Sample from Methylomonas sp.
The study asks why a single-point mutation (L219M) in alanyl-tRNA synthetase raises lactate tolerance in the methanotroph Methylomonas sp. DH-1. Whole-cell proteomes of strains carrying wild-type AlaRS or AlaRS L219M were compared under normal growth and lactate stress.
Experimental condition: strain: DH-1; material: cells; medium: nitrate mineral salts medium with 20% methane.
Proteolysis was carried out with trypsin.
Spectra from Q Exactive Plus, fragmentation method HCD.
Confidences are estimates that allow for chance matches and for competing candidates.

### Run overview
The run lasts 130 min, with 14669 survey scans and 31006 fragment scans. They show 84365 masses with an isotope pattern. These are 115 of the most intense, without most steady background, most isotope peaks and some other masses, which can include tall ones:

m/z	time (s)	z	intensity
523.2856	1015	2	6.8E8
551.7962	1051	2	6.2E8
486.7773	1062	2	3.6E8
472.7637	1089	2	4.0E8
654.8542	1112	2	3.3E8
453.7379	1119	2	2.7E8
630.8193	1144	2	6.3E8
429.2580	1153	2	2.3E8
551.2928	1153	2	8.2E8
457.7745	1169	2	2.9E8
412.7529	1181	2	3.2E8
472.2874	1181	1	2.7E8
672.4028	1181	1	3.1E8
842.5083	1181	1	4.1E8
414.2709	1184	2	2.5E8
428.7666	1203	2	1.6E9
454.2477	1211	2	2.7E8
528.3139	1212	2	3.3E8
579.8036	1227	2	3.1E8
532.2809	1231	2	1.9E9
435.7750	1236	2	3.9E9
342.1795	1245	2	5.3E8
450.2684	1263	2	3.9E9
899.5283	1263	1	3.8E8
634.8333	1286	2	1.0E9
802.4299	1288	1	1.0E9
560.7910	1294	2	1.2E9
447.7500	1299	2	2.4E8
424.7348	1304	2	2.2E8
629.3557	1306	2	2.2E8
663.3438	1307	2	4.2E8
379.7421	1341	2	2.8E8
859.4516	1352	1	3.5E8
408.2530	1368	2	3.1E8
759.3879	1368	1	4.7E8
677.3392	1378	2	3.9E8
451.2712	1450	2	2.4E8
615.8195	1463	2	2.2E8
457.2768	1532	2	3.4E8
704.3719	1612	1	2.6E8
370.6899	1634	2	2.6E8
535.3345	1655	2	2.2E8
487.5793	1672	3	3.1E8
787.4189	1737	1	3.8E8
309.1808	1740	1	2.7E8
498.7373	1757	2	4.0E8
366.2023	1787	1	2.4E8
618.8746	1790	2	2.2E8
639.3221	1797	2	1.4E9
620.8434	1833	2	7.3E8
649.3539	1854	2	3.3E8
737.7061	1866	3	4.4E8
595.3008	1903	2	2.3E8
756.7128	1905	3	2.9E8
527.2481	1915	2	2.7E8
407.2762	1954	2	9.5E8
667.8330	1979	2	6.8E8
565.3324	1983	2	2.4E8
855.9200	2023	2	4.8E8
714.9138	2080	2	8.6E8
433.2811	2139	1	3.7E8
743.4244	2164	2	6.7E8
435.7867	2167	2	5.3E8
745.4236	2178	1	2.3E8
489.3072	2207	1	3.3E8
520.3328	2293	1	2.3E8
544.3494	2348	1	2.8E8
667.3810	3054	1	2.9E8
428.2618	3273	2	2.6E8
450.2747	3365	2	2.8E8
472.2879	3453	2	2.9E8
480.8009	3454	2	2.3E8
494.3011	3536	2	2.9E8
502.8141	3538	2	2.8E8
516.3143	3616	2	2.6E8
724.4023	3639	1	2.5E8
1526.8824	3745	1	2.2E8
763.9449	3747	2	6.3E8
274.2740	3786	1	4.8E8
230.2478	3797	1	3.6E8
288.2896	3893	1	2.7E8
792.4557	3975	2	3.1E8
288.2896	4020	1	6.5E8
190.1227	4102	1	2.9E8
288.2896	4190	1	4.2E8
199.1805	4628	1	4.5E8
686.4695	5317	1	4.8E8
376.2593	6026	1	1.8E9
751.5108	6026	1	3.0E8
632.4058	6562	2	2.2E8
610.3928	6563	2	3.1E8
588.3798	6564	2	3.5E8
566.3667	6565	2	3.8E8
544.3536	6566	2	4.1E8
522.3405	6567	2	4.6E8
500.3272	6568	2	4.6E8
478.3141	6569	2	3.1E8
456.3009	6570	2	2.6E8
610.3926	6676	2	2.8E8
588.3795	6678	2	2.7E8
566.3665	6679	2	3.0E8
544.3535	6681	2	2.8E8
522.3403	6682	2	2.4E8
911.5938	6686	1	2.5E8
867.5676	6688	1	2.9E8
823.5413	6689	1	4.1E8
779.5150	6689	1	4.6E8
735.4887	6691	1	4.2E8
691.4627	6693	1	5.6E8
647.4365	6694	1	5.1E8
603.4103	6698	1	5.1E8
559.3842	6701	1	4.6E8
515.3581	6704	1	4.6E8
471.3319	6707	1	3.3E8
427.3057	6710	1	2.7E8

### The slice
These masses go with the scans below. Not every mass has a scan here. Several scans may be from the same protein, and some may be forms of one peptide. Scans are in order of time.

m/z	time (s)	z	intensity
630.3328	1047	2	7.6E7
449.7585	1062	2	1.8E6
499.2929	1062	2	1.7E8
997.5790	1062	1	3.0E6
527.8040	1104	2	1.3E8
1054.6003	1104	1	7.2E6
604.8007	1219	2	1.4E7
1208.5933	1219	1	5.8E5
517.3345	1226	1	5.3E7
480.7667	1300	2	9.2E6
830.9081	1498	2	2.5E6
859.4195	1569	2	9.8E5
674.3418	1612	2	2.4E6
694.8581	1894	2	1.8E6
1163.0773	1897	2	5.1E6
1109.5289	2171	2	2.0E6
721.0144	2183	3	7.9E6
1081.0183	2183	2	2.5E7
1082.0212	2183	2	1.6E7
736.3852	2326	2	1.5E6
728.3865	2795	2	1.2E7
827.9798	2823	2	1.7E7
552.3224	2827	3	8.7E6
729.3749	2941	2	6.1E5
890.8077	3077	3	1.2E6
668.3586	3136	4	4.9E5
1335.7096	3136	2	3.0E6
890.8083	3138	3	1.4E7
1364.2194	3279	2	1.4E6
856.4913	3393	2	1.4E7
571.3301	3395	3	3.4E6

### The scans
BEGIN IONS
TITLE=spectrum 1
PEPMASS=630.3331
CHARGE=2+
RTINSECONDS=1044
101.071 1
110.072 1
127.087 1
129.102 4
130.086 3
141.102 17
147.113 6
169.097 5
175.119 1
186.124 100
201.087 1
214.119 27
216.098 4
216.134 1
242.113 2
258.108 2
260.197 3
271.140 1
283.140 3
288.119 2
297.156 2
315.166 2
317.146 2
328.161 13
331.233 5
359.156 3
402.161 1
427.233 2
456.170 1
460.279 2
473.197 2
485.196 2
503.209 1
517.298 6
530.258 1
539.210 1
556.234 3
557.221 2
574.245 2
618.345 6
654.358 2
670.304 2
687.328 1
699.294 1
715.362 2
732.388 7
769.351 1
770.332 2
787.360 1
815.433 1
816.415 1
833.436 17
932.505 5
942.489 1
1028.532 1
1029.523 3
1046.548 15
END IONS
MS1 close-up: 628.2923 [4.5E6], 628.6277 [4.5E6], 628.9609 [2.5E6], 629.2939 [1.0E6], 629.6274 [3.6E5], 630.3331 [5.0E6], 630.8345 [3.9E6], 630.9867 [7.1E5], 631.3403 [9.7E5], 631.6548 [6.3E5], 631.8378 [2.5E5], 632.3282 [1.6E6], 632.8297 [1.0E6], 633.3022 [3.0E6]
Marked peaks: 129.102 (y1-H2O), 130.086 (y1-NH3), 147.113 (y1), 186.124 (a2), 201.087 (internal-EA), 214.119 (b2), 216.098 (internal-TN), 258.108 (internal-GEA), 260.197 (y2), 288.119 (internal-TGE), 297.156 (internal-NVT-H2O), 315.166 (internal-NVT), 317.146 (internal-TNT), 328.161 (b3), 331.233 (y3), 359.156 (internal-TGEA), 402.161 (internal-NTGE), 427.233 (b4), 460.279 (y4), 517.298 (y5), 618.345 (y6), 715.362 (y7-NH3), 732.388 (y7), 815.433 (y8-H2O), 816.415 (y8-NH3), 833.436 (y8), 932.505 (y9), 1028.532 (y10-H2O), 1029.523 (y10-NH3), 1046.548 (y10)
Likeliest peptide: (cam)-GVNVTNTGEAIK - moderate

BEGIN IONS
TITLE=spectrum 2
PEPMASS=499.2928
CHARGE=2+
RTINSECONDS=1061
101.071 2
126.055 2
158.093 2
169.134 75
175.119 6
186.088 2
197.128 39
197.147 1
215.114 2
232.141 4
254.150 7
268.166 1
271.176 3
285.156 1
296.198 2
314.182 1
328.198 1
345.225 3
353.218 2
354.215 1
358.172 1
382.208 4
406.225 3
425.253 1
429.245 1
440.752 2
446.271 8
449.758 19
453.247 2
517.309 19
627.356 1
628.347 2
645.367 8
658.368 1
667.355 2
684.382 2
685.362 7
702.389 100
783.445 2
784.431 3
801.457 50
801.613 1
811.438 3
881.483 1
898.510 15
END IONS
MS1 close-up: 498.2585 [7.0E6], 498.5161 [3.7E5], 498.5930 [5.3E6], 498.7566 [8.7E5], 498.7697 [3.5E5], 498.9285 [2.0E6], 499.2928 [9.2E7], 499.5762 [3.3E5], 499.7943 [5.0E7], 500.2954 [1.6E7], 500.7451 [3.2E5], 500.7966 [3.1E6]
Marked peaks: 101.071 (imm(Q)), 158.093 (y1-NH3), 169.134 (a2), 175.119 (y1), 186.088 (internal-GQ), 197.128 (b2), 215.114 (y2-NH3), 232.141 (y2), 254.150 (internal-PVG), 285.156 (internal-VGQ), 296.198 (b3), 314.182 (y6-H2O++), 328.198 (y3-NH3), 345.225 (y3), 353.218 (b4), 358.172 (internal-GQAT), 382.208 (internal-PVGQ), 429.245 (y4-NH3), 440.752 (y9-H2O++), 446.271 (y4), 449.758 (y9++), 453.247 (internal-PVGQA), 517.309 (y5), 627.356 (y6-H2O), 628.347 (y6-NH3), 645.367 (y6), 684.382 (y7-H2O), 685.362 (y7-NH3), 702.389 (y7), 783.445 (y8-H2O), 784.431 (y8-NH3), 801.457 (y8), 881.483 (y9-NH3), 898.510 (y9)
Likeliest peptide: VPVGQATLGR - very strong

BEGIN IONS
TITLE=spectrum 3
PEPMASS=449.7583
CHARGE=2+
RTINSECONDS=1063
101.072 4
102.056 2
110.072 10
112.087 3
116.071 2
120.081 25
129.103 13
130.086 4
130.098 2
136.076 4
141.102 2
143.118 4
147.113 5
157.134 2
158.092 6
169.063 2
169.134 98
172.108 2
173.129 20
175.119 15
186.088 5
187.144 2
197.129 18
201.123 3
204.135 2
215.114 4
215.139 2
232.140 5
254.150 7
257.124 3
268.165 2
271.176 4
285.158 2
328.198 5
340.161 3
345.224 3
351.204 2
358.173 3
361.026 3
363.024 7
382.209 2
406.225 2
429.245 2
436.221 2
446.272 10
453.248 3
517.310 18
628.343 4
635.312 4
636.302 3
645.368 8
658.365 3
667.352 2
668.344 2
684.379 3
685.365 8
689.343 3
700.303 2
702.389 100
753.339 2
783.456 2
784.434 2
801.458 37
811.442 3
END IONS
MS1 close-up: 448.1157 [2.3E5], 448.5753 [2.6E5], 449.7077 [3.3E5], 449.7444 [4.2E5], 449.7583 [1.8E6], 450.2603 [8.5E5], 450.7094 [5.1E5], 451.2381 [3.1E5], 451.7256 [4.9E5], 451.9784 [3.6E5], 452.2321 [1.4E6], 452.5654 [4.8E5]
Compared with scan 2, the neutral mass is about 99.07 Da lighter. The two peak together, so the shorter may have broken off the longer in the ion source. Shared peaks include that scan's y1, y2, y3, y4, y5, y6, y7 and y8. Moved by the same mass: that scan's b3 to 197.129 (b2 here), b4 to 254.150 (b3 here).
Marked peaks: 101.072 (imm(Q)), 112.087 (imm(R-NH3)), 158.092 (y1-NH3), 169.134 (a2), 175.119 (y1), 186.088 (internal-GQ), 187.144 (internal-TL-CO), 197.129 (b2), 215.114 (y2-NH3), 215.139 (internal-TL), 232.140 (y2), 254.150 (b3), 257.124 (internal-GQA), 285.158 (internal-VGQ), 328.198 (y3-NH3), 345.224 (y3), 358.173 (internal-GQAT), 382.209 (b4), 429.245 (y4-NH3), 436.221 (b5-NH3), 446.272 (y4), 453.248 (b5), 517.310 (y5), 628.343 (y6-NH3), 645.368 (y6), 684.379 (y7-H2O), 685.365 (y7-NH3), 702.389 (y7), 784.434 (y8-NH3), 801.458 (y8)
Likeliest peptide: PVGQATLGR - very strong

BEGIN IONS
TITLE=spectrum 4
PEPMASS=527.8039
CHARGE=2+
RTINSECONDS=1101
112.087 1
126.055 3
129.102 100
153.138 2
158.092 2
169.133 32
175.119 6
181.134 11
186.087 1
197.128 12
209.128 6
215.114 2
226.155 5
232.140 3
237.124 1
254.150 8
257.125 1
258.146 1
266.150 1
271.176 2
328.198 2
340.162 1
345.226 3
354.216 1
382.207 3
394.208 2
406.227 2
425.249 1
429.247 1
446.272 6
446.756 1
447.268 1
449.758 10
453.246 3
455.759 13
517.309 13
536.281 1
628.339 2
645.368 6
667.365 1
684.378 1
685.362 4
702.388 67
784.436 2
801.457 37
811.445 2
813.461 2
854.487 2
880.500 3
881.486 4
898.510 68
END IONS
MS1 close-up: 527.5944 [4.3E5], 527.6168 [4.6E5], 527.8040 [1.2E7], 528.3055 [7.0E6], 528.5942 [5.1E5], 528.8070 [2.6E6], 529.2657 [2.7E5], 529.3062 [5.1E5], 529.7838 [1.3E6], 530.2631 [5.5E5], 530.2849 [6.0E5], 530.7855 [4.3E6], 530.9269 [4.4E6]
Relative to scan 2, the neutral mass is about 57.02 Da heavier. Shared peaks include scan 2's y3, y4, y5, y6, y7, y8, y9 and y9++. Shifted by that mass: that scan's b2 to 254.150.
Marked peaks: 112.087 (imm(R-NH3)), 129.102 (a1), 158.092 (y1-NH3), 169.133 (internal-PV-CO), 175.119 (y1), 186.087 (internal-GQ), 197.128 (internal-PV), 215.114 (y2-NH3), 226.155 (a2), 232.140 (y2), 254.150 (b2), 257.125 (internal-GQA), 328.198 (y3-NH3), 345.226 (y3), 382.207 (internal-PVGQ), 429.247 (y4-NH3), 446.272 (y4), 449.758 (y9++), 453.246 (internal-PVGQA), 517.309 (y5), 628.339 (y6-NH3), 645.368 (y6), 684.378 (y7-H2O), 685.362 (y7-NH3), 702.388 (y7), 784.436 (y8-NH3), 801.457 (y8), 881.486 (y9-NH3), 898.510 (y9)
Likeliest peptide: (cam)-VPVGQATLGR - strong

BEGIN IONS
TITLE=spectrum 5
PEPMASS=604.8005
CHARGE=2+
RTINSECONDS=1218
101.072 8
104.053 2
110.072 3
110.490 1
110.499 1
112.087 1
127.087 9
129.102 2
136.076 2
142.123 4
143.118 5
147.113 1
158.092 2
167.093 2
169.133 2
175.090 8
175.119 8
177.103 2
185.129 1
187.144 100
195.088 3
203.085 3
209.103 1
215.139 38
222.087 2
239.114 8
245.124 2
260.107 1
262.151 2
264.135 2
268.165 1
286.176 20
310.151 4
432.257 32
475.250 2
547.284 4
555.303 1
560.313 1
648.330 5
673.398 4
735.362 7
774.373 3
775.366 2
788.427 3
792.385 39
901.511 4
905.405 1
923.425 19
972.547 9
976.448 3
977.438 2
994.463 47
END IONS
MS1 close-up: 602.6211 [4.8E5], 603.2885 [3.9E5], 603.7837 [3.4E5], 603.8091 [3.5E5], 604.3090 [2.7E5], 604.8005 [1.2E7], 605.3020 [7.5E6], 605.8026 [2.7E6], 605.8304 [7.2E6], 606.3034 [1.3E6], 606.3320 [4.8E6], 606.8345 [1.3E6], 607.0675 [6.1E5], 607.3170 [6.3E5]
Marked peaks: 104.053 (imm(M)), 112.087 (imm(R-NH3)), 158.092 (y1-NH3), 175.090 (internal-AM-CO), 175.119 (y1), 185.129 (internal-IA), 187.144 (a2), 203.085 (internal-AM), 215.139 (b2), 245.124 (y2-NH3), 260.107 (internal-AMG), 262.151 (y2), 268.165 (b3-H2O), 286.176 (b3), 432.257 (y4), 547.284 (y5), 648.330 (y6), 735.362 (y7), 774.373 (y8-H2O), 775.366 (y8-NH3), 792.385 (y8), 923.425 (y9), 976.448 (y10-H2O), 977.438 (y10-NH3), 994.463 (y10)
Likeliest peptide: TIAMGSTDGLSR - very strong

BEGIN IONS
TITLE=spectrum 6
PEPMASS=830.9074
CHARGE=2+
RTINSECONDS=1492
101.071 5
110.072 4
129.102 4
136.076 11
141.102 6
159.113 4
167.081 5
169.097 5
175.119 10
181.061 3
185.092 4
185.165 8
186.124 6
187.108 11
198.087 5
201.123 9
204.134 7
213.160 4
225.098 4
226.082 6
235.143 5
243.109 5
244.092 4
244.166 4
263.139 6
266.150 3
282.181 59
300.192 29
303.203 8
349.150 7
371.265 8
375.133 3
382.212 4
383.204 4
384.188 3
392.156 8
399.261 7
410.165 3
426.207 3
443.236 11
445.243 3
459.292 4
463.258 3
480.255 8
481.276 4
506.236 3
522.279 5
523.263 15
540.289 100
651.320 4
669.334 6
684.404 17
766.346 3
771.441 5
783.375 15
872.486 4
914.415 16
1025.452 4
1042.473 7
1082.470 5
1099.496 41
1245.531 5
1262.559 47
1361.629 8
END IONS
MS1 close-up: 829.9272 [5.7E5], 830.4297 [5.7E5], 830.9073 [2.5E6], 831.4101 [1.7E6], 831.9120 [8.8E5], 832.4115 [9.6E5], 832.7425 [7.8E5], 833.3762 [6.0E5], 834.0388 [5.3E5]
Marked peaks: 101.071 (imm(Q)), 136.076 (imm(Y)), 159.113 (a2), 169.097 (b2-H2O), 175.119 (y1), 185.165 (internal-LV-CO), 187.108 (b2), 201.123 (internal-SL), 213.160 (internal-LV), 226.082 (internal-NE-H2O), 235.143 (internal-VY-CO), 244.092 (internal-NE), 263.139 (internal-VY), 282.181 (b3-H2O), 300.192 (b3), 349.150 (internal-YGQ), 371.265 (a4), 375.133 (internal-MNE), 399.261 (b4), 426.207 (y4-NH3), 443.236 (y4), 463.258 (internal-SLVY), 523.263 (y5-NH3), 540.289 (y5), 651.320 (y6-H2O), 669.334 (y6), 766.346 (y7-NH3), 783.375 (y7), 914.415 (y8), 1025.452 (y9-NH3), 1042.473 (y9), 1082.470 (y10-NH3), 1099.496 (y10), 1245.531 (y11-NH3), 1262.559 (y11), 1361.629 (y12)
Likeliest peptide: VSLVYGQMNEPPGNR - very strong

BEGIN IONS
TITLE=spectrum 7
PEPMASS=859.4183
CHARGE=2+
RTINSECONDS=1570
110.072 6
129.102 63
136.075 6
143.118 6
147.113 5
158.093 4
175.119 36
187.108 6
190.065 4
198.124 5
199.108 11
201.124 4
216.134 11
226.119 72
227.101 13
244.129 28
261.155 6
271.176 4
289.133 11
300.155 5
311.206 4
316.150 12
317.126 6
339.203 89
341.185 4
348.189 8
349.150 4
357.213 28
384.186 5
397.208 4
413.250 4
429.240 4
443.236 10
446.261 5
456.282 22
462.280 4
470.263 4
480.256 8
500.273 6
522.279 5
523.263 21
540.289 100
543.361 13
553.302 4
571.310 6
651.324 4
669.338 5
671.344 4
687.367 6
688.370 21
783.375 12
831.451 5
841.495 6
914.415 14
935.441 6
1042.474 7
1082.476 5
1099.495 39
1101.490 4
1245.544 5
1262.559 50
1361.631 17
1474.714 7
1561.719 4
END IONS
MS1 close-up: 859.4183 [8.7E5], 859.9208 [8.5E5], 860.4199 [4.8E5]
Compared with scan 6, the neutral mass is about 57.02 Da heavier. The peaks in common include that scan's y5, y6, y7, y8, y9, y10, y11 and y12. Moved by the same mass: that scan's b2 to 244.129, b3 to 357.213, b4 to 456.282.
Marked peaks: 129.102 (a1), 136.075 (imm(Y)), 158.093 (y1-NH3), 175.119 (y1), 199.108 (internal-EP-CO), 201.124 (internal-SL), 216.134 (a2), 226.119 (b2-H2O), 227.101 (internal-EP), 244.129 (b2), 317.126 (internal-GQM), 339.203 (b3-H2O), 349.150 (internal-YGQ), 357.213 (b3), 443.236 (y4), 456.282 (b4), 523.263 (y5-NH3), 540.289 (y5), 651.324 (y6-H2O), 669.338 (y6), 783.375 (y7), 914.415 (y8), 1042.474 (y9), 1082.476 (y10-NH3), 1099.495 (y10), 1262.559 (y11), 1361.631 (y12), 1474.714 (y13)
Likeliest peptide: (cam)-VSLVYGQMNEPPGNR - moderate

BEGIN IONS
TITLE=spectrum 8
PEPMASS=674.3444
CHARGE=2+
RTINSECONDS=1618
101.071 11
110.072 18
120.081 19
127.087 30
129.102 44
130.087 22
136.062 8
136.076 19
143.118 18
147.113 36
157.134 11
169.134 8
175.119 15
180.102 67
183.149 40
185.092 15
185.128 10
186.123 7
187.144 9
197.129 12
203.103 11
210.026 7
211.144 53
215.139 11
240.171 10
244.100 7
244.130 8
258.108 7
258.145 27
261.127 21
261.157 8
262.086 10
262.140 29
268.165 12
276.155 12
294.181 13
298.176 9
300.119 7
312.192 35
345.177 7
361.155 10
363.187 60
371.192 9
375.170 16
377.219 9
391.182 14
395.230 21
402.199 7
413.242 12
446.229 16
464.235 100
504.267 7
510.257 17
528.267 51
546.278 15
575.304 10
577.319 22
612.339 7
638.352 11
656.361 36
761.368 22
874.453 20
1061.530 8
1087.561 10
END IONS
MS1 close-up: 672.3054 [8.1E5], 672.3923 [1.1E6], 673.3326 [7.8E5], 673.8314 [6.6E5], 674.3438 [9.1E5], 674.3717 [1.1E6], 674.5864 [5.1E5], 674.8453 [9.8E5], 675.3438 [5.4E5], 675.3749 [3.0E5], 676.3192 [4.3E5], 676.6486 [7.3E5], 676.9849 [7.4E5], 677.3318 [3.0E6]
Marked peaks: 129.102 (y1-H2O), 130.087 (y1-NH3), 147.113 (y1), 197.129 (b2-CH4SO), 258.145 (y2-H2O), 261.127 (b2), 276.155 (y2), 375.170 (b3), 391.182 (y3), 504.267 (y4), 575.304 (y5), 761.368 (y7), 874.453 (y8), 1087.561 (y10)
Likeliest peptide: IM(ox)NVLGEAIDEK - very strong

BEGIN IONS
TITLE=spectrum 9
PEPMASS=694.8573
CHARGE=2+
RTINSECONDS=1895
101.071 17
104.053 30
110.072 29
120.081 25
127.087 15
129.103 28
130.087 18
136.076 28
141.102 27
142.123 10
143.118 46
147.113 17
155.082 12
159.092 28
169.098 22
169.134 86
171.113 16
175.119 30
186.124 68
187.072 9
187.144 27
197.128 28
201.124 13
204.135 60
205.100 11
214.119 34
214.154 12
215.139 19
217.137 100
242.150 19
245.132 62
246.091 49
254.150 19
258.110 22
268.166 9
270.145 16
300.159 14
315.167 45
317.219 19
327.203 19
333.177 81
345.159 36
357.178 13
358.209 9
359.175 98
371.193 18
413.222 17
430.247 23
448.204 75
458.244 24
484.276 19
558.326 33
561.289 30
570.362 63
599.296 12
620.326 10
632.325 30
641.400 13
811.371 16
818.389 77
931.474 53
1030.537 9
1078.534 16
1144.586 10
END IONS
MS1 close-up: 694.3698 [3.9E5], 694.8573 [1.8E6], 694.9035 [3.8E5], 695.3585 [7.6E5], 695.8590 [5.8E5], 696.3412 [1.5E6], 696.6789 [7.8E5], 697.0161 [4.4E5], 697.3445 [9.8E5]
Marked peaks: 104.053 (imm(M)), 129.103 (y1-H2O), 130.087 (y1-NH3), 147.113 (y1), 217.137 (a2), 245.132 (b2), 258.110 (internal-GEA), 315.167 (y2-H2O), 327.203 (internal-NVL), 333.177 (y2), 345.159 (internal-MNV), 359.175 (b3), 371.193 (internal-LGEA), 430.247 (a4), 448.204 (y3), 458.244 (b4), 561.289 (y4), 632.325 (y5), 818.389 (y7), 931.474 (y8), 1030.537 (y9), 1144.586 (y10)
Likeliest peptide: IMNVLGEAIDE(cam)K - moderate

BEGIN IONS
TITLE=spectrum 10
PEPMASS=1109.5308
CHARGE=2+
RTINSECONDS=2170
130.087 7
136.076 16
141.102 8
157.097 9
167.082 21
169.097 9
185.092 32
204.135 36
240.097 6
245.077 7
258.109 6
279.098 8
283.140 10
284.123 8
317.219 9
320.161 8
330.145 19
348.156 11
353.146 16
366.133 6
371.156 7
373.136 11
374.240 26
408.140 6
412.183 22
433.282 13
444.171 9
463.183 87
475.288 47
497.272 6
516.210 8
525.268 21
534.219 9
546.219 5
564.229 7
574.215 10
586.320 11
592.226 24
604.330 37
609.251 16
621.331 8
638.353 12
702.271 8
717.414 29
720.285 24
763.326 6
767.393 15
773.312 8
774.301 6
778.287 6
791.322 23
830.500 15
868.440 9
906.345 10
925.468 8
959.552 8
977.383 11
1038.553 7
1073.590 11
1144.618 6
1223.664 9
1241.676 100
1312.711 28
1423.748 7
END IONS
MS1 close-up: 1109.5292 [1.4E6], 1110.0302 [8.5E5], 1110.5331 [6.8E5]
Marked peaks: no assignments
Likeliest peptide: no peptide assigned

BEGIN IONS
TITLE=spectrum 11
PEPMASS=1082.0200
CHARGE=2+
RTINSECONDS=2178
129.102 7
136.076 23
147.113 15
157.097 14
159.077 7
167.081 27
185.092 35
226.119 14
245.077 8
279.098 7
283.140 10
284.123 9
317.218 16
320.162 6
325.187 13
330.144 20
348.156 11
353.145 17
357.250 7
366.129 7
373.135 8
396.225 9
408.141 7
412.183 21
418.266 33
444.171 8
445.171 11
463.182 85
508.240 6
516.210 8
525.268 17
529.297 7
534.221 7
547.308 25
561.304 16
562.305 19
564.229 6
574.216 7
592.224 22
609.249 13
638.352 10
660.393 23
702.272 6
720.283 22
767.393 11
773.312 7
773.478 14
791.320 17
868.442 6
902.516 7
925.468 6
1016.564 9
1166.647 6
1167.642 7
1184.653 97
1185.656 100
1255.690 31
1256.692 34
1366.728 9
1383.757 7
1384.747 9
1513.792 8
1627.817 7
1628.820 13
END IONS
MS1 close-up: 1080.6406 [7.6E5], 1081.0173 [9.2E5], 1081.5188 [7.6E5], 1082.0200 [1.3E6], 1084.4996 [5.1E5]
Marked peaks: 129.102 (y1-H2O), 136.076 (imm(Y)), 147.113 (y1), 159.077 (a2), 283.140 (internal-PAN), 284.123 (b3), 317.218 (y3), 330.144 (internal-PSY-H2O), 348.156 (internal-PSY), 353.145 (b4-H2O), 366.129 (internal-SYD), 373.135 (internal-DEQ), 408.141 (internal-YDE), 412.183 (internal-PANE), 418.266 (y4), 444.171 (internal-DEQA), 463.182 (internal-PSYD), 516.210 (b5-H2O), 525.268 (internal-PANEL), 529.297 (y5-H2O), 534.221 (b5), 547.308 (y5), 592.224 (internal-PSYDE), 638.352 (internal-PANELL), 660.393 (y6), 720.283 (internal-PSYDEQ), 773.478 (y7), 902.516 (y8), 1016.564 (y9), 1166.647 (y11-H2O), 1167.642 (y11-H2O isotope), 1184.653 (y11), 1185.656 (y11 isotope), 1255.690 (y12), 1256.692 (y12 isotope), 1366.728 (y13-NH3), 1383.757 (y13), 1627.817 (y15), 1628.820 (y15 isotope)
Likeliest peptide: DAPSYDEQAPANELLETGIK isolated at M+2 - very strong

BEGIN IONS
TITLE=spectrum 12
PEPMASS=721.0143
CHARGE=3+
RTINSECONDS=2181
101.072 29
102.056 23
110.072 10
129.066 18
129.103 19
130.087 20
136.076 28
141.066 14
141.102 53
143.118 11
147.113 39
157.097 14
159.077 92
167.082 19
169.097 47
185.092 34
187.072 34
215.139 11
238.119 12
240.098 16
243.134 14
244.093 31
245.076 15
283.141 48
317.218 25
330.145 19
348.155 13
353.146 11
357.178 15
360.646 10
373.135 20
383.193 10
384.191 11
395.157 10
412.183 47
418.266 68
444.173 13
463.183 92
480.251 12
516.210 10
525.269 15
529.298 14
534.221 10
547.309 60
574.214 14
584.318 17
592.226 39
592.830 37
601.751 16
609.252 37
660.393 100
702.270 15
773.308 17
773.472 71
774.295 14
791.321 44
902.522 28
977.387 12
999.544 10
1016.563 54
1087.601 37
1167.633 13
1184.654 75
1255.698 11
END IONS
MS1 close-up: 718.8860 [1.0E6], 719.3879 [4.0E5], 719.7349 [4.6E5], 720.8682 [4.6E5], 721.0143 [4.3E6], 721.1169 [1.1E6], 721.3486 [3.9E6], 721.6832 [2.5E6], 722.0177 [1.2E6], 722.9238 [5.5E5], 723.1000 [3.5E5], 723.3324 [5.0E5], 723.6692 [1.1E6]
Marked peaks: 101.072 (imm(Q)), 102.056 (imm(E)), 129.103 (y1-H2O), 130.087 (y1-NH3), 136.076 (imm(Y)), 141.102 (internal-AP-CO), 147.113 (y1), 157.097 (internal-PS-CO), 159.077 (a2), 167.082 (internal-PS-H2O), 169.097 (internal-AP), 185.092 (internal-PS), 187.072 (b2), 215.139 (internal-EL-CO), 243.134 (internal-EL), 244.093 (internal-NE), 245.076 (internal-DE), 283.141 (internal-PAN), 317.218 (y3), 330.145 (internal-PSY-H2O), 348.155 (internal-PSY), 353.146 (b4-H2O), 357.178 (internal-NEL), 373.135 (internal-DEQ), 412.183 (internal-PANE), 418.266 (y4), 444.173 (internal-DEQA), 463.183 (internal-PSYD), 516.210 (b5-H2O), 525.269 (internal-PANEL), 529.298 (y5-H2O), 534.221 (b5), 547.309 (y5), 584.318 (y11-NH3++), 592.226 (internal-PSYDE), 592.830 (y11++), 660.393 (y6), 773.472 (y7), 902.522 (y8), 977.387 (b9), 999.544 (y9-NH3), 1016.563 (y9), 1087.601 (y10), 1167.633 (y11-NH3), 1184.654 (y11), 1255.698 (y12)
Likeliest peptide: DAPSYDEQAPANELLETGIK - very strong

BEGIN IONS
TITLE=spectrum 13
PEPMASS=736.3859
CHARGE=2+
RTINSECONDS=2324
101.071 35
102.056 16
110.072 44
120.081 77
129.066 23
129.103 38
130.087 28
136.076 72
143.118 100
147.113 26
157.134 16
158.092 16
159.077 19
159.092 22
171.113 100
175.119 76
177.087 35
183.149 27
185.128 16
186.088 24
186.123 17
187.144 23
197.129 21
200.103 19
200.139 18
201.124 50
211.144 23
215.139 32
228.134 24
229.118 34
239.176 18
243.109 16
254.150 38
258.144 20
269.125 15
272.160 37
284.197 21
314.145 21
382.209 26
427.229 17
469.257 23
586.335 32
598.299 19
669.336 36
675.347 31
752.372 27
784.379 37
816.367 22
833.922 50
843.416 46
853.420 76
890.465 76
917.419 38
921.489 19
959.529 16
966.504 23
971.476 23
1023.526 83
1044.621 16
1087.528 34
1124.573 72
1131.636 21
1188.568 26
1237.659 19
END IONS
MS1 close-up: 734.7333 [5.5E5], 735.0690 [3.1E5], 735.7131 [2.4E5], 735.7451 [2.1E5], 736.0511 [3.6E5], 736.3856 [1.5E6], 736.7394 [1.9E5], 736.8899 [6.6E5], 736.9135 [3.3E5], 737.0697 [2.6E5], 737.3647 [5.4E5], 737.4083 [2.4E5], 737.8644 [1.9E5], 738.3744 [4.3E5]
Marked peaks: 102.056 (imm(E)), 120.081 (imm(F)), 143.118 (a2), 158.092 (y1-NH3), 171.113 (b2), 175.119 (y1), 254.150 (internal-LTG-H2O), 272.160 (internal-LTG), 284.197 (b3), 469.257 (y3), 598.299 (y4), 669.336 (y5), 752.372 (y6-CH4SO), 816.367 (y6), 853.420 (y7-CH4SO), 917.419 (y7), 966.504 (y8-CH4SO), 1023.526 (y9-CH4SO), 1087.528 (y9), 1124.573 (y10-CH4SO), 1188.568 (y10), 1237.659 (y11-CH4SO)
Likeliest peptide: VALTGLTM(ox)AEFFR - very strong

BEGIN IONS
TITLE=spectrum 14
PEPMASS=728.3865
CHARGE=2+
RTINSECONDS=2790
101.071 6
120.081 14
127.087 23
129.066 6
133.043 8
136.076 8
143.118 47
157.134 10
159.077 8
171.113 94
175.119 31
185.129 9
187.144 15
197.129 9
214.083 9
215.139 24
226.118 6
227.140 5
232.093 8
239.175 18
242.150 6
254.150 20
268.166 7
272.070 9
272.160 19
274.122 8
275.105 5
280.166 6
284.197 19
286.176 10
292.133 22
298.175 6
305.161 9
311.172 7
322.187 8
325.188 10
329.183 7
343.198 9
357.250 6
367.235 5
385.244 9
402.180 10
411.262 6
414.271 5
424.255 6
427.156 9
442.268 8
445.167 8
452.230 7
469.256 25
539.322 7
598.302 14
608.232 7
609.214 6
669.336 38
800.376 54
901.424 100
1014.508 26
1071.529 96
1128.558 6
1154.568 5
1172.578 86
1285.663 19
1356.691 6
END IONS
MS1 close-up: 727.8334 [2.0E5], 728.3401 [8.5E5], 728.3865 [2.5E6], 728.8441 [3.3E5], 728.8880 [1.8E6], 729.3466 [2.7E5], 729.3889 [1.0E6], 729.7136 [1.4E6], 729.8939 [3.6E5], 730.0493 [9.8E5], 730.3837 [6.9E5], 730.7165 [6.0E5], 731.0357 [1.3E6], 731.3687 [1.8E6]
Relative to scan 13, the neutral mass is about 16.00 Da lighter. Recurring here: scan 13's b2, b3, y1, y3, y4 and y5. Moved by the same mass: that scan's y6 to 800.376, y7 to 901.424, y9 to 1071.529, y10 to 1172.578.
Marked peaks: 120.081 (imm(F)), 143.118 (a2), 157.134 (internal-AL-CO), 159.077 (internal-TG), 171.113 (b2), 175.119 (y1), 185.129 (internal-AL), 187.144 (internal-LT-CO), 197.129 (internal-LT-H2O), 215.139 (internal-LT), 254.150 (internal-LTG-H2O), 268.166 (internal-ALT-H2O), 272.160 (internal-LTG), 284.197 (b3), 286.176 (internal-ALT), 305.161 (y2-NH3), 322.187 (y2), 343.198 (internal-ALTG), 357.250 (a4), 367.235 (b4-H2O), 385.244 (b4), 414.271 (a5), 424.255 (b5-H2O), 442.268 (b5), 452.230 (y3-NH3), 469.256 (y3), 598.302 (y4), 669.336 (y5), 800.376 (y6), 901.424 (y7), 1014.508 (y8), 1071.529 (y9), 1154.568 (y10-H2O), 1172.578 (y10), 1285.663 (y11), 1356.691 (y12)
Likeliest peptide: VALTGLTMAEFFR - very strong

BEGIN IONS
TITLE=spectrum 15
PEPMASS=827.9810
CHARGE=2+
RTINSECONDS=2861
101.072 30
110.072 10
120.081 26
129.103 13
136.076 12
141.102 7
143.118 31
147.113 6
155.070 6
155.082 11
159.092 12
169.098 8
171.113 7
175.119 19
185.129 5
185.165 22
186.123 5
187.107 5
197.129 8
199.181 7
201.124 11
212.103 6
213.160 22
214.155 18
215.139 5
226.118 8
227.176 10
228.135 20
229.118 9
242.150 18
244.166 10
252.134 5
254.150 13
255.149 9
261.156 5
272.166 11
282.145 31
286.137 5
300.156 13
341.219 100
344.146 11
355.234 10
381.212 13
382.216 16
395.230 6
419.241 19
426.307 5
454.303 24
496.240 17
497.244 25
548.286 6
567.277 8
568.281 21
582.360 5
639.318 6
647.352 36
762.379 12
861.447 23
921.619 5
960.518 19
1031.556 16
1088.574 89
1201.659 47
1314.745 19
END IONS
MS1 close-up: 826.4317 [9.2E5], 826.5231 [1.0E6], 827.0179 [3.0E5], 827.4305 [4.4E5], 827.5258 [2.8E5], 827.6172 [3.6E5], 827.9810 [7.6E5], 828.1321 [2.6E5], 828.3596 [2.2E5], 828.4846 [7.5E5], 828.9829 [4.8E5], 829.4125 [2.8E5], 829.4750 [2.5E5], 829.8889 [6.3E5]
Marked peaks: 101.072 (imm(Q)), 120.081 (imm(F)), 143.118 (internal-IG-CO), 171.113 (internal-IG), 175.119 (y1), 185.165 (a2), 199.181 (internal-II-CO), 201.124 (internal-VE-CO), 213.160 (b2), 214.155 (internal-QI-CO), 227.176 (internal-II), 228.135 (internal-VQ), 229.118 (internal-VE), 242.150 (internal-QI), 341.219 (b3), 344.146 (internal-DVE), 355.234 (internal-QII), 419.241 (y3), 426.307 (a4), 454.303 (b4), 548.286 (y4), 647.352 (y5), 762.379 (y6), 861.447 (y7), 960.518 (y8), 1031.556 (y9), 1088.574 (y10), 1201.659 (y11), 1314.745 (y12)
Likeliest peptide: IVQIIGAVVDVEFPR - very strong

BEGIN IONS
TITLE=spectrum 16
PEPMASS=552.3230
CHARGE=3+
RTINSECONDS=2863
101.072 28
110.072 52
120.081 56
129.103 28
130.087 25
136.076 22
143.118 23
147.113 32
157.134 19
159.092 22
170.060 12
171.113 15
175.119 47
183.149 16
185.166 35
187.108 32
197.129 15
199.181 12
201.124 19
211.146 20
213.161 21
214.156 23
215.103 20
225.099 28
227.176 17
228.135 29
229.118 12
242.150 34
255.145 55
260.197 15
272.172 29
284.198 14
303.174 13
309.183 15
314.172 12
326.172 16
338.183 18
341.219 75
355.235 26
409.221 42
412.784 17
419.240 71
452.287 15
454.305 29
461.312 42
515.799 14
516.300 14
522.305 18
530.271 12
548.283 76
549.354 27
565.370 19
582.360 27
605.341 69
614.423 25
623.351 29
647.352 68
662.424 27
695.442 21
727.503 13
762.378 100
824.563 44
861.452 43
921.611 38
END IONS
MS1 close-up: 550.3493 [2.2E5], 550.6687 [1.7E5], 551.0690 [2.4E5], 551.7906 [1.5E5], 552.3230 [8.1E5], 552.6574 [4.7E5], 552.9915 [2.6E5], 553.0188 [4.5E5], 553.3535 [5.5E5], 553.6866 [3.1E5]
Same neutral mass as scan 15, in a different charge state and at about the same time. Shared peaks include that scan's b3, b4, y1, y3, y4, y5, y6 and y7.
Marked peaks: 101.072 (imm(Q)), 120.081 (imm(F)), 175.119 (y1), 185.166 (a2), 213.161 (b2), 228.135 (internal-GAV), 242.150 (internal-IGA), 255.145 (y2-NH3), 272.172 (y2), 284.198 (internal-IIG), 314.172 (internal-VVD), 341.219 (b3), 355.235 (internal-QII), 419.240 (y3), 454.305 (b4), 530.271 (y4-H2O), 548.283 (y4), 647.352 (y5), 695.442 (b7), 762.378 (y6), 861.452 (y7)
Likeliest peptide: IVQIIGAVVDVEFPR - very strong

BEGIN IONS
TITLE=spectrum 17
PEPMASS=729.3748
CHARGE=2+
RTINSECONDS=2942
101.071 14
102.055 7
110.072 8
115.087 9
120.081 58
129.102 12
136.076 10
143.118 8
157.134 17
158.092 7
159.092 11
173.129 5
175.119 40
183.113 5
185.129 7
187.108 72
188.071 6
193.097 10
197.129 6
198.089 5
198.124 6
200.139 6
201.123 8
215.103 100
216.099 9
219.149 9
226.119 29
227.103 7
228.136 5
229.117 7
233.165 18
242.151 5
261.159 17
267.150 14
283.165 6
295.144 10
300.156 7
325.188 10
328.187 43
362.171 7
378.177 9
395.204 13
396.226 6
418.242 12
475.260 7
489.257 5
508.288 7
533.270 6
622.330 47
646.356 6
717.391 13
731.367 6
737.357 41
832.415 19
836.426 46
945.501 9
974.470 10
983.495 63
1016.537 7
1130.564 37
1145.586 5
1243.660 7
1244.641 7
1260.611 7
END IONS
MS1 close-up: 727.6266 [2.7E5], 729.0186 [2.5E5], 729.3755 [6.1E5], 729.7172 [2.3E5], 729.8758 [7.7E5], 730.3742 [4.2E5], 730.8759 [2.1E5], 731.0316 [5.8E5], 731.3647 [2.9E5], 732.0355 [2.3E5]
Marked peaks: no assignments
Likeliest peptide: not identified

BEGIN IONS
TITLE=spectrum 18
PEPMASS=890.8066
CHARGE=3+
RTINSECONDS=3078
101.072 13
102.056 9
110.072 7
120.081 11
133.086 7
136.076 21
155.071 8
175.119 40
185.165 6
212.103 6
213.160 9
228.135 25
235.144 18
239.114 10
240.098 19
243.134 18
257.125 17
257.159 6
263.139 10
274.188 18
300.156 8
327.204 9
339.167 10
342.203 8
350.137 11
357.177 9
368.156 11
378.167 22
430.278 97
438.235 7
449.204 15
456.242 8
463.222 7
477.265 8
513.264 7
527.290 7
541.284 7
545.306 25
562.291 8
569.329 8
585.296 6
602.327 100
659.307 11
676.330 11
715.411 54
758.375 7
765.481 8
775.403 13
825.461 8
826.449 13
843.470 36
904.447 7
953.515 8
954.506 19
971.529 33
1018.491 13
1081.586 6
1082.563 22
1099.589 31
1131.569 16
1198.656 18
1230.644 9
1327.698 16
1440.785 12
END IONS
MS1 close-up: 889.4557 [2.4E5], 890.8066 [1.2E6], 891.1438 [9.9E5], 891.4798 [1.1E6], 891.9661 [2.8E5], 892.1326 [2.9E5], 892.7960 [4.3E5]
Marked peaks: 101.072 (imm(Q)), 102.056 (imm(E)), 136.076 (imm(Y)), 175.119 (y1), 185.165 (internal-LV-CO), 213.160 (internal-LV), 228.135 (internal-LN), 235.144 (a2), 243.134 (internal-LE), 257.125 (internal-QQ), 257.159 (y2-NH3), 263.139 (b2), 274.188 (y2), 300.156 (internal-DAL), 327.204 (internal-LNV), 339.167 (internal-EVQ-H2O), 342.203 (internal-VLE), 350.137 (internal-YDA), 357.177 (internal-EVQ), 378.167 (b3), 430.278 (y4), 449.204 (b4), 456.242 (internal-LNVE), 463.222 (internal-YDAL), 477.265 (y9-H2O++), 527.290 (y5-H2O), 545.306 (y5), 562.291 (b5), 585.296 (y6-NH3), 602.327 (y6), 659.307 (b6-NH3), 676.330 (b6), 715.411 (y7), 758.375 (b7-NH3), 775.403 (b7), 825.461 (y8-H2O), 826.449 (y8-NH3), 843.470 (y8), 904.447 (b8), 953.515 (y9-H2O), 954.506 (y9-NH3), 971.529 (y9), 1018.491 (b10), 1081.586 (y10-H2O), 1082.563 (y10-NH3), 1099.589 (y10), 1131.569 (b11), 1198.656 (y11), 1230.644 (b12), 1327.698 (y12), 1440.785 (y13)
Likeliest peptide: VYDALNVEGGLVLEVQQQLGDGVVR - very strong

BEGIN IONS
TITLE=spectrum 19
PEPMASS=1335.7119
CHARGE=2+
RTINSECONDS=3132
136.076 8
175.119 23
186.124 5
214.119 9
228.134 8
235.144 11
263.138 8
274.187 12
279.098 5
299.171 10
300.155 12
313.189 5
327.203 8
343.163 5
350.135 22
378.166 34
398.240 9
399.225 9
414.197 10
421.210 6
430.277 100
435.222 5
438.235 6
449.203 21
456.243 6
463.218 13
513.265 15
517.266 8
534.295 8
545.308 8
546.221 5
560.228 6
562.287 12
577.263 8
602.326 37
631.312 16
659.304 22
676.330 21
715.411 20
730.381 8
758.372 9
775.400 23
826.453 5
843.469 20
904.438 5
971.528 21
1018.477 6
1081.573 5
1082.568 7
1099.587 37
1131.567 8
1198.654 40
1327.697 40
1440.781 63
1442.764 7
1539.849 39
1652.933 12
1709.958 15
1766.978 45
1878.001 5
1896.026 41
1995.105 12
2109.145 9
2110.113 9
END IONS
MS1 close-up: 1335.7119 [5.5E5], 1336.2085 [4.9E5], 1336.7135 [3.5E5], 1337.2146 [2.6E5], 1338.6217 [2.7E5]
Same neutral mass as scan 18, in a different charge state. Shared peaks include that scan's y6, y7, y8, y9, y10, y11, y12 and y13.
Marked peaks: 136.076 (imm(Y)), 175.119 (y1), 186.124 (internal-NV-CO), 214.119 (internal-NV), 228.134 (internal-LN), 235.144 (a2), 263.138 (b2), 274.187 (y2), 279.098 (internal-YD), 299.171 (internal-ALN), 300.155 (internal-DAL), 327.203 (internal-LNV), 343.163 (internal-NVE), 350.135 (internal-YDA), 378.166 (b3), 398.240 (internal-ALNV), 414.197 (internal-DALN), 421.210 (a4), 430.277 (y4), 449.203 (b4), 456.243 (internal-LNVE), 463.218 (internal-YDAL), 534.295 (a5), 545.308 (y5), 562.287 (b5), 602.326 (y6), 659.304 (b6-NH3), 676.330 (b6), 715.411 (y7), 758.372 (b7-NH3), 775.400 (b7), 843.469 (y8), 904.438 (b8), 971.528 (y9), 1018.477 (b10), 1081.573 (y10-H2O), 1082.568 (y10-NH3), 1099.587 (y10), 1131.567 (b11), 1198.654 (y11), 1327.697 (y12), 1440.781 (y13), 1539.849 (y14), 1652.933 (y15), 1709.958 (y16), 1766.978 (y17), 1878.001 (y18-H2O), 1896.026 (y18), 1995.105 (y19), 2109.145 (y20)
Likeliest peptide: VYDALNVEGGLVLEVQQQLGDGVVR - very strong

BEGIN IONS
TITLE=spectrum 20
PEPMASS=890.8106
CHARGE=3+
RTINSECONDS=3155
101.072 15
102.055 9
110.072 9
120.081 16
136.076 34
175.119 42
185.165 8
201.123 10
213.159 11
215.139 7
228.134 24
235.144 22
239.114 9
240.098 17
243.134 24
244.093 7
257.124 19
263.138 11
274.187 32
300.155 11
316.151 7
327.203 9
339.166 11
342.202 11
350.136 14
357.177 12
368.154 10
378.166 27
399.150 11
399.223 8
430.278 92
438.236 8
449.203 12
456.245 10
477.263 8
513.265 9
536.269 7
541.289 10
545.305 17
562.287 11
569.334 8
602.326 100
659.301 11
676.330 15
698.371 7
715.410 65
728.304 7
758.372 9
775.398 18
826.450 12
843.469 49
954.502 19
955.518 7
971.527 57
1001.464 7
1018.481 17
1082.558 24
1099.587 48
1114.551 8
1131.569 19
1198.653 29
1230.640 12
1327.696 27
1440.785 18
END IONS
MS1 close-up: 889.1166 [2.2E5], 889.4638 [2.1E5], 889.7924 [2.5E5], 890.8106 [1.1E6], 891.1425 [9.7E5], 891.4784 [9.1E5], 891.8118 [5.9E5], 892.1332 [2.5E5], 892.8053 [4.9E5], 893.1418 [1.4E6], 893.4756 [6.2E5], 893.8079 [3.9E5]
Same neutral mass as scan 19, in a different charge state and at about the same time. Shared peaks include that scan's y6, y7, y8, y9, y10, y11, y12 and y13.
Marked peaks: 101.072 (imm(Q)), 102.055 (imm(E)), 136.076 (imm(Y)), 175.119 (y1), 185.165 (internal-LV-CO), 213.159 (internal-LV), 215.139 (internal-LE-CO), 228.134 (internal-LN), 235.144 (a2), 243.134 (internal-LE), 244.093 (internal-EGG), 257.124 (internal-QQ), 263.138 (b2), 274.187 (y2), 300.155 (internal-DAL), 327.203 (internal-LNV), 339.166 (internal-EVQ-H2O), 342.202 (internal-VLE), 350.136 (internal-YDA), 357.177 (internal-EVQ), 378.166 (b3), 430.278 (y4), 449.203 (b4), 456.245 (internal-LNVE), 477.263 (y9-H2O++), 541.289 (y10-H2O++), 545.305 (y5), 562.287 (b5), 602.326 (y6), 659.301 (b6-NH3), 676.330 (b6), 715.410 (y7), 758.372 (b7-NH3), 775.398 (b7), 826.450 (y8-NH3), 843.469 (y8), 954.502 (y9-NH3), 971.527 (y9), 1001.464 (b10-NH3), 1018.481 (b10), 1082.558 (y10-NH3), 1099.587 (y10), 1114.551 (b11-NH3), 1131.569 (b11), 1198.653 (y11), 1230.640 (b12), 1327.696 (y12), 1440.785 (y13)
Likeliest peptide: VYDALNVEGGLVLEVQQQLGDGVVR - very strong

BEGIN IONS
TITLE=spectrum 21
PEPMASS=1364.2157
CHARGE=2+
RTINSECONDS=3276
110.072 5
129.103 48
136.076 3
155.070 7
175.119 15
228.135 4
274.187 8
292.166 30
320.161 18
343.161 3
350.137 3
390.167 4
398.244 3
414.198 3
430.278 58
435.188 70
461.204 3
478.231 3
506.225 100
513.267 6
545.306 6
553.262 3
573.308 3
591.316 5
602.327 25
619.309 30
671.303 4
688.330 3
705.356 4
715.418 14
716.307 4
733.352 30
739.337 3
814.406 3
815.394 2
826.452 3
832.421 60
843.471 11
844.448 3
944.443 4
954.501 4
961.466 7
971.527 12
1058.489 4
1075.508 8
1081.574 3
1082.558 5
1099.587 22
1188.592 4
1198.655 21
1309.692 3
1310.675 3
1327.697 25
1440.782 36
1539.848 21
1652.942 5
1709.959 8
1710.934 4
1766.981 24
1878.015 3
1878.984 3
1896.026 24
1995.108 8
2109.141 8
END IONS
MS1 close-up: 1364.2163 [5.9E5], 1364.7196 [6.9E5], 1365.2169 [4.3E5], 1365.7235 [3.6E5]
Against scan 20, the neutral mass is about 57.01 Da heavier. Recurring here: that scan's y6, y7, y8, y9, y10, y11, y12 and y13. Shifted by that mass: scan 20's b5 to 619.309, b6 to 733.352, b7 to 832.421, b10 to 1075.508, b11 to 1188.592.
Marked peaks: 129.103 (a1), 136.076 (imm(Y)), 175.119 (y1), 228.135 (internal-LN), 274.187 (y2), 292.166 (a2), 320.161 (b2), 343.161 (internal-NVE), 350.137 (internal-YDA), 398.244 (internal-ALNV), 414.198 (internal-DALN), 430.278 (y4), 435.188 (b3), 478.231 (a4), 506.225 (b4), 545.306 (y5), 591.316 (a5), 602.327 (y6), 619.309 (b5), 705.356 (a6), 715.418 (y7), 733.352 (b6), 814.406 (b7-H2O), 815.394 (b7-NH3), 832.421 (b7), 843.471 (y8), 944.443 (b8-NH3), 954.501 (y9-NH3), 961.466 (b8), 971.527 (y9), 1058.489 (b10-NH3), 1075.508 (b10), 1081.574 (y10-H2O), 1082.558 (y10-NH3), 1099.587 (y10), 1188.592 (b11), 1198.655 (y11), 1309.692 (y12-H2O), 1310.675 (y12-NH3), 1327.697 (y12), 1440.782 (y13), 1539.848 (y14), 1652.942 (y15), 1709.959 (y16), 1766.981 (y17), 1878.015 (y18-H2O), 1878.984 (y18-NH3), 1896.026 (y18), 2109.141 (y20)
Likeliest peptide: (cam)-VYDALNVEGGLVLEVQQQLGDGVVR - moderate

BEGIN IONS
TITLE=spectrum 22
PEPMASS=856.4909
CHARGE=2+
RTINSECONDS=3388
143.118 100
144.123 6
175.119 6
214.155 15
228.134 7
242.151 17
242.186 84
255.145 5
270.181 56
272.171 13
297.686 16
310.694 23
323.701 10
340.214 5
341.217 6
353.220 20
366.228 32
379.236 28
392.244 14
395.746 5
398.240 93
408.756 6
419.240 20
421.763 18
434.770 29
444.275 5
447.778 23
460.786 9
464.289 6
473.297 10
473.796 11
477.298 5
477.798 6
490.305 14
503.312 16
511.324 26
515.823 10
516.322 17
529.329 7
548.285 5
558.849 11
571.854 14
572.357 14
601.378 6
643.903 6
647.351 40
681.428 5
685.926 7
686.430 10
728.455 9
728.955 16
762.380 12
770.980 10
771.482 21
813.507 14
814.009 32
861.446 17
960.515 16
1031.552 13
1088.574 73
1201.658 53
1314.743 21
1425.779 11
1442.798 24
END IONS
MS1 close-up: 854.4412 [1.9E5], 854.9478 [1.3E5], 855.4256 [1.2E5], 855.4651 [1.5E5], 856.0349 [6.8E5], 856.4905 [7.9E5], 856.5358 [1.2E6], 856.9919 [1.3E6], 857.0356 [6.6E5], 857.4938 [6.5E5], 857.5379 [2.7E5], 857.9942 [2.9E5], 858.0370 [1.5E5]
Against scan 15, this peptide measures about 57.02 Da heavier. Shared peaks include scan 15's y5, y6, y7, y8, y9, y10, y11 and y12. Shifted by that mass: scan 15's b2 to 270.181, b3 to 398.240, b4 to 511.324.
Marked peaks: 143.118 (a1), 144.123 (a1 isotope), 175.119 (y1), 214.155 (internal-QI-CO), 228.134 (internal-VQ), 242.151 (internal-QI), 242.186 (a2), 255.145 (y2-NH3), 270.181 (b2), 272.171 (y2), 341.217 (internal-VQI), 398.240 (b3), 419.240 (y3), 511.324 (b4), 548.285 (y4), 647.351 (y5), 681.428 (b6), 762.380 (y6), 861.446 (y7), 960.515 (y8), 1031.552 (y9), 1088.574 (y10), 1201.658 (y11), 1314.743 (y12), 1425.779 (y13-NH3), 1442.798 (y13)
Likeliest peptide: (cam)-IVQIIGAVVDVEFPR - moderate

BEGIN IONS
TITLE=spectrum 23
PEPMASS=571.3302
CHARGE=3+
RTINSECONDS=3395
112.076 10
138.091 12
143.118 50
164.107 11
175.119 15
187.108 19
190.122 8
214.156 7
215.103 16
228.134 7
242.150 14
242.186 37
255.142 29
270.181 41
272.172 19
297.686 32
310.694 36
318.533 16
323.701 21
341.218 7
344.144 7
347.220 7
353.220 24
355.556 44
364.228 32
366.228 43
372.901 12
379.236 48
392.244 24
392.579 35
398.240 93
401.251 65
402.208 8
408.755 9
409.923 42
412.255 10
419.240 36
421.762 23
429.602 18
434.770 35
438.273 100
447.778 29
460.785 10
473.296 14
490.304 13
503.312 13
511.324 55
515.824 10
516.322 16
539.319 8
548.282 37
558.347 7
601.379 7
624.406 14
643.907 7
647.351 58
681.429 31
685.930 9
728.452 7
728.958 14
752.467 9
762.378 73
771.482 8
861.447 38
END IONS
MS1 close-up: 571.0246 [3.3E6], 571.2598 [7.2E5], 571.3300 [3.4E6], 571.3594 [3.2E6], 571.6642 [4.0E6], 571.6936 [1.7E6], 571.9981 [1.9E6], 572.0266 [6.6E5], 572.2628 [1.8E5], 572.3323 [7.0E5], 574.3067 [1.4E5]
Compared with scan 15, this peptide measures about 57.02 Da heavier. The peaks in common include that scan's y1, y3, y4, y5, y6 and y7. Moved by the same mass: scan 15's b2 to 270.181, b3 to 398.240, b4 to 511.324.
Marked peaks: 143.118 (a1), 175.119 (y1), 187.108 (internal-VD-CO), 214.156 (internal-QI-CO), 215.103 (internal-VD), 228.134 (internal-VQ), 242.150 (internal-QI), 242.186 (a2), 255.142 (y2-NH3), 270.181 (b2), 272.172 (y2), 341.218 (internal-VQI), 344.144 (internal-DVE), 398.240 (b3), 412.255 (internal-QIIG), 419.240 (y3), 511.324 (b4), 548.282 (y4), 624.406 (b5), 647.351 (y5), 681.429 (b6), 752.467 (b7), 762.378 (y6), 861.447 (y7)
Likeliest peptide: (cam)-IVQIIGAVVDVEFPR - moderate

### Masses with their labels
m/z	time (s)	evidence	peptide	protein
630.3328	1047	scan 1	(cam)-GVNVTNTGEAIK (uncertain)	atpD, if the peptide is right
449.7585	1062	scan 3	PVGQATLGR	atpD
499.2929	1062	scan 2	VPVGQATLGR	atpD
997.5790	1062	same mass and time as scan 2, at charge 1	VPVGQATLGR	atpD
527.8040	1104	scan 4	(cam)-VPVGQATLGR	atpD
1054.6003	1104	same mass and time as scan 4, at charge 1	(cam)-VPVGQATLGR	atpD
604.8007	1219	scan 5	TIAMGSTDGLSR	atpD
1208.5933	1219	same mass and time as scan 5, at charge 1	TIAMGSTDGLSR	atpD
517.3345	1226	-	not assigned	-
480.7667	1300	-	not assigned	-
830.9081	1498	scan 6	VSLVYGQMNEPPGNR	atpD
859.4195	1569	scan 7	(cam)-VSLVYGQMNEPPGNR (uncertain)	atpD, if the peptide is right
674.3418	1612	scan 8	IM(ox)NVLGEAIDEK	atpD
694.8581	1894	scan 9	IMNVLGEAIDE(cam)K (uncertain)	atpD, if the peptide is right
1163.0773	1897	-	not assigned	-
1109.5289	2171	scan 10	not assigned	-
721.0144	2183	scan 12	DAPSYDEQAPANELLETGIK	atpD
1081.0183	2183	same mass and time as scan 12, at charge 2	DAPSYDEQAPANELLETGIK	atpD
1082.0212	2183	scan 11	DAPSYDEQAPANELLETGIK isolated at M+2	atpD
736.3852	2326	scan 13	VALTGLTM(ox)AEFFR	atpD
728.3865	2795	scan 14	VALTGLTMAEFFR	atpD
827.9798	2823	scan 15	IVQIIGAVVDVEFPR	atpD
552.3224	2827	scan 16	IVQIIGAVVDVEFPR	atpD
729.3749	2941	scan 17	not assigned	-
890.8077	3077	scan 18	VYDALNVEGGLVLEVQQQLGDGVVR	atpD
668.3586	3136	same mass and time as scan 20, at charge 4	VYDALNVEGGLVLEVQQQLGDGVVR	atpD
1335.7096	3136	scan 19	VYDALNVEGGLVLEVQQQLGDGVVR	atpD
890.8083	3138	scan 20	VYDALNVEGGLVLEVQQQLGDGVVR	atpD
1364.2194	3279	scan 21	(cam)-VYDALNVEGGLVLEVQQQLGDGVVR (uncertain)	atpD, if the peptide is right
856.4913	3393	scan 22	(cam)-IVQIIGAVVDVEFPR (uncertain)	atpD, if the peptide is right
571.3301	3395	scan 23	(cam)-IVQIIGAVVDVEFPR (uncertain)	atpD, if the peptide is right

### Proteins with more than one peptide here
- Scans 2, 3, 4, 5, 6, 8, 11, 12, 13, 14, 15, 16, 18, 19 and 20: 9 peptides of ATP synthase subunit beta (atpD, A0A291IDZ8, Methylomonas koyamae). These scans cover residues 6-20, 26-62, 75-96, 110-129, 200-214 and 217-229 of its 457 residues. Scans 1, 7, 9, 21, 22 and 23 may belong here too.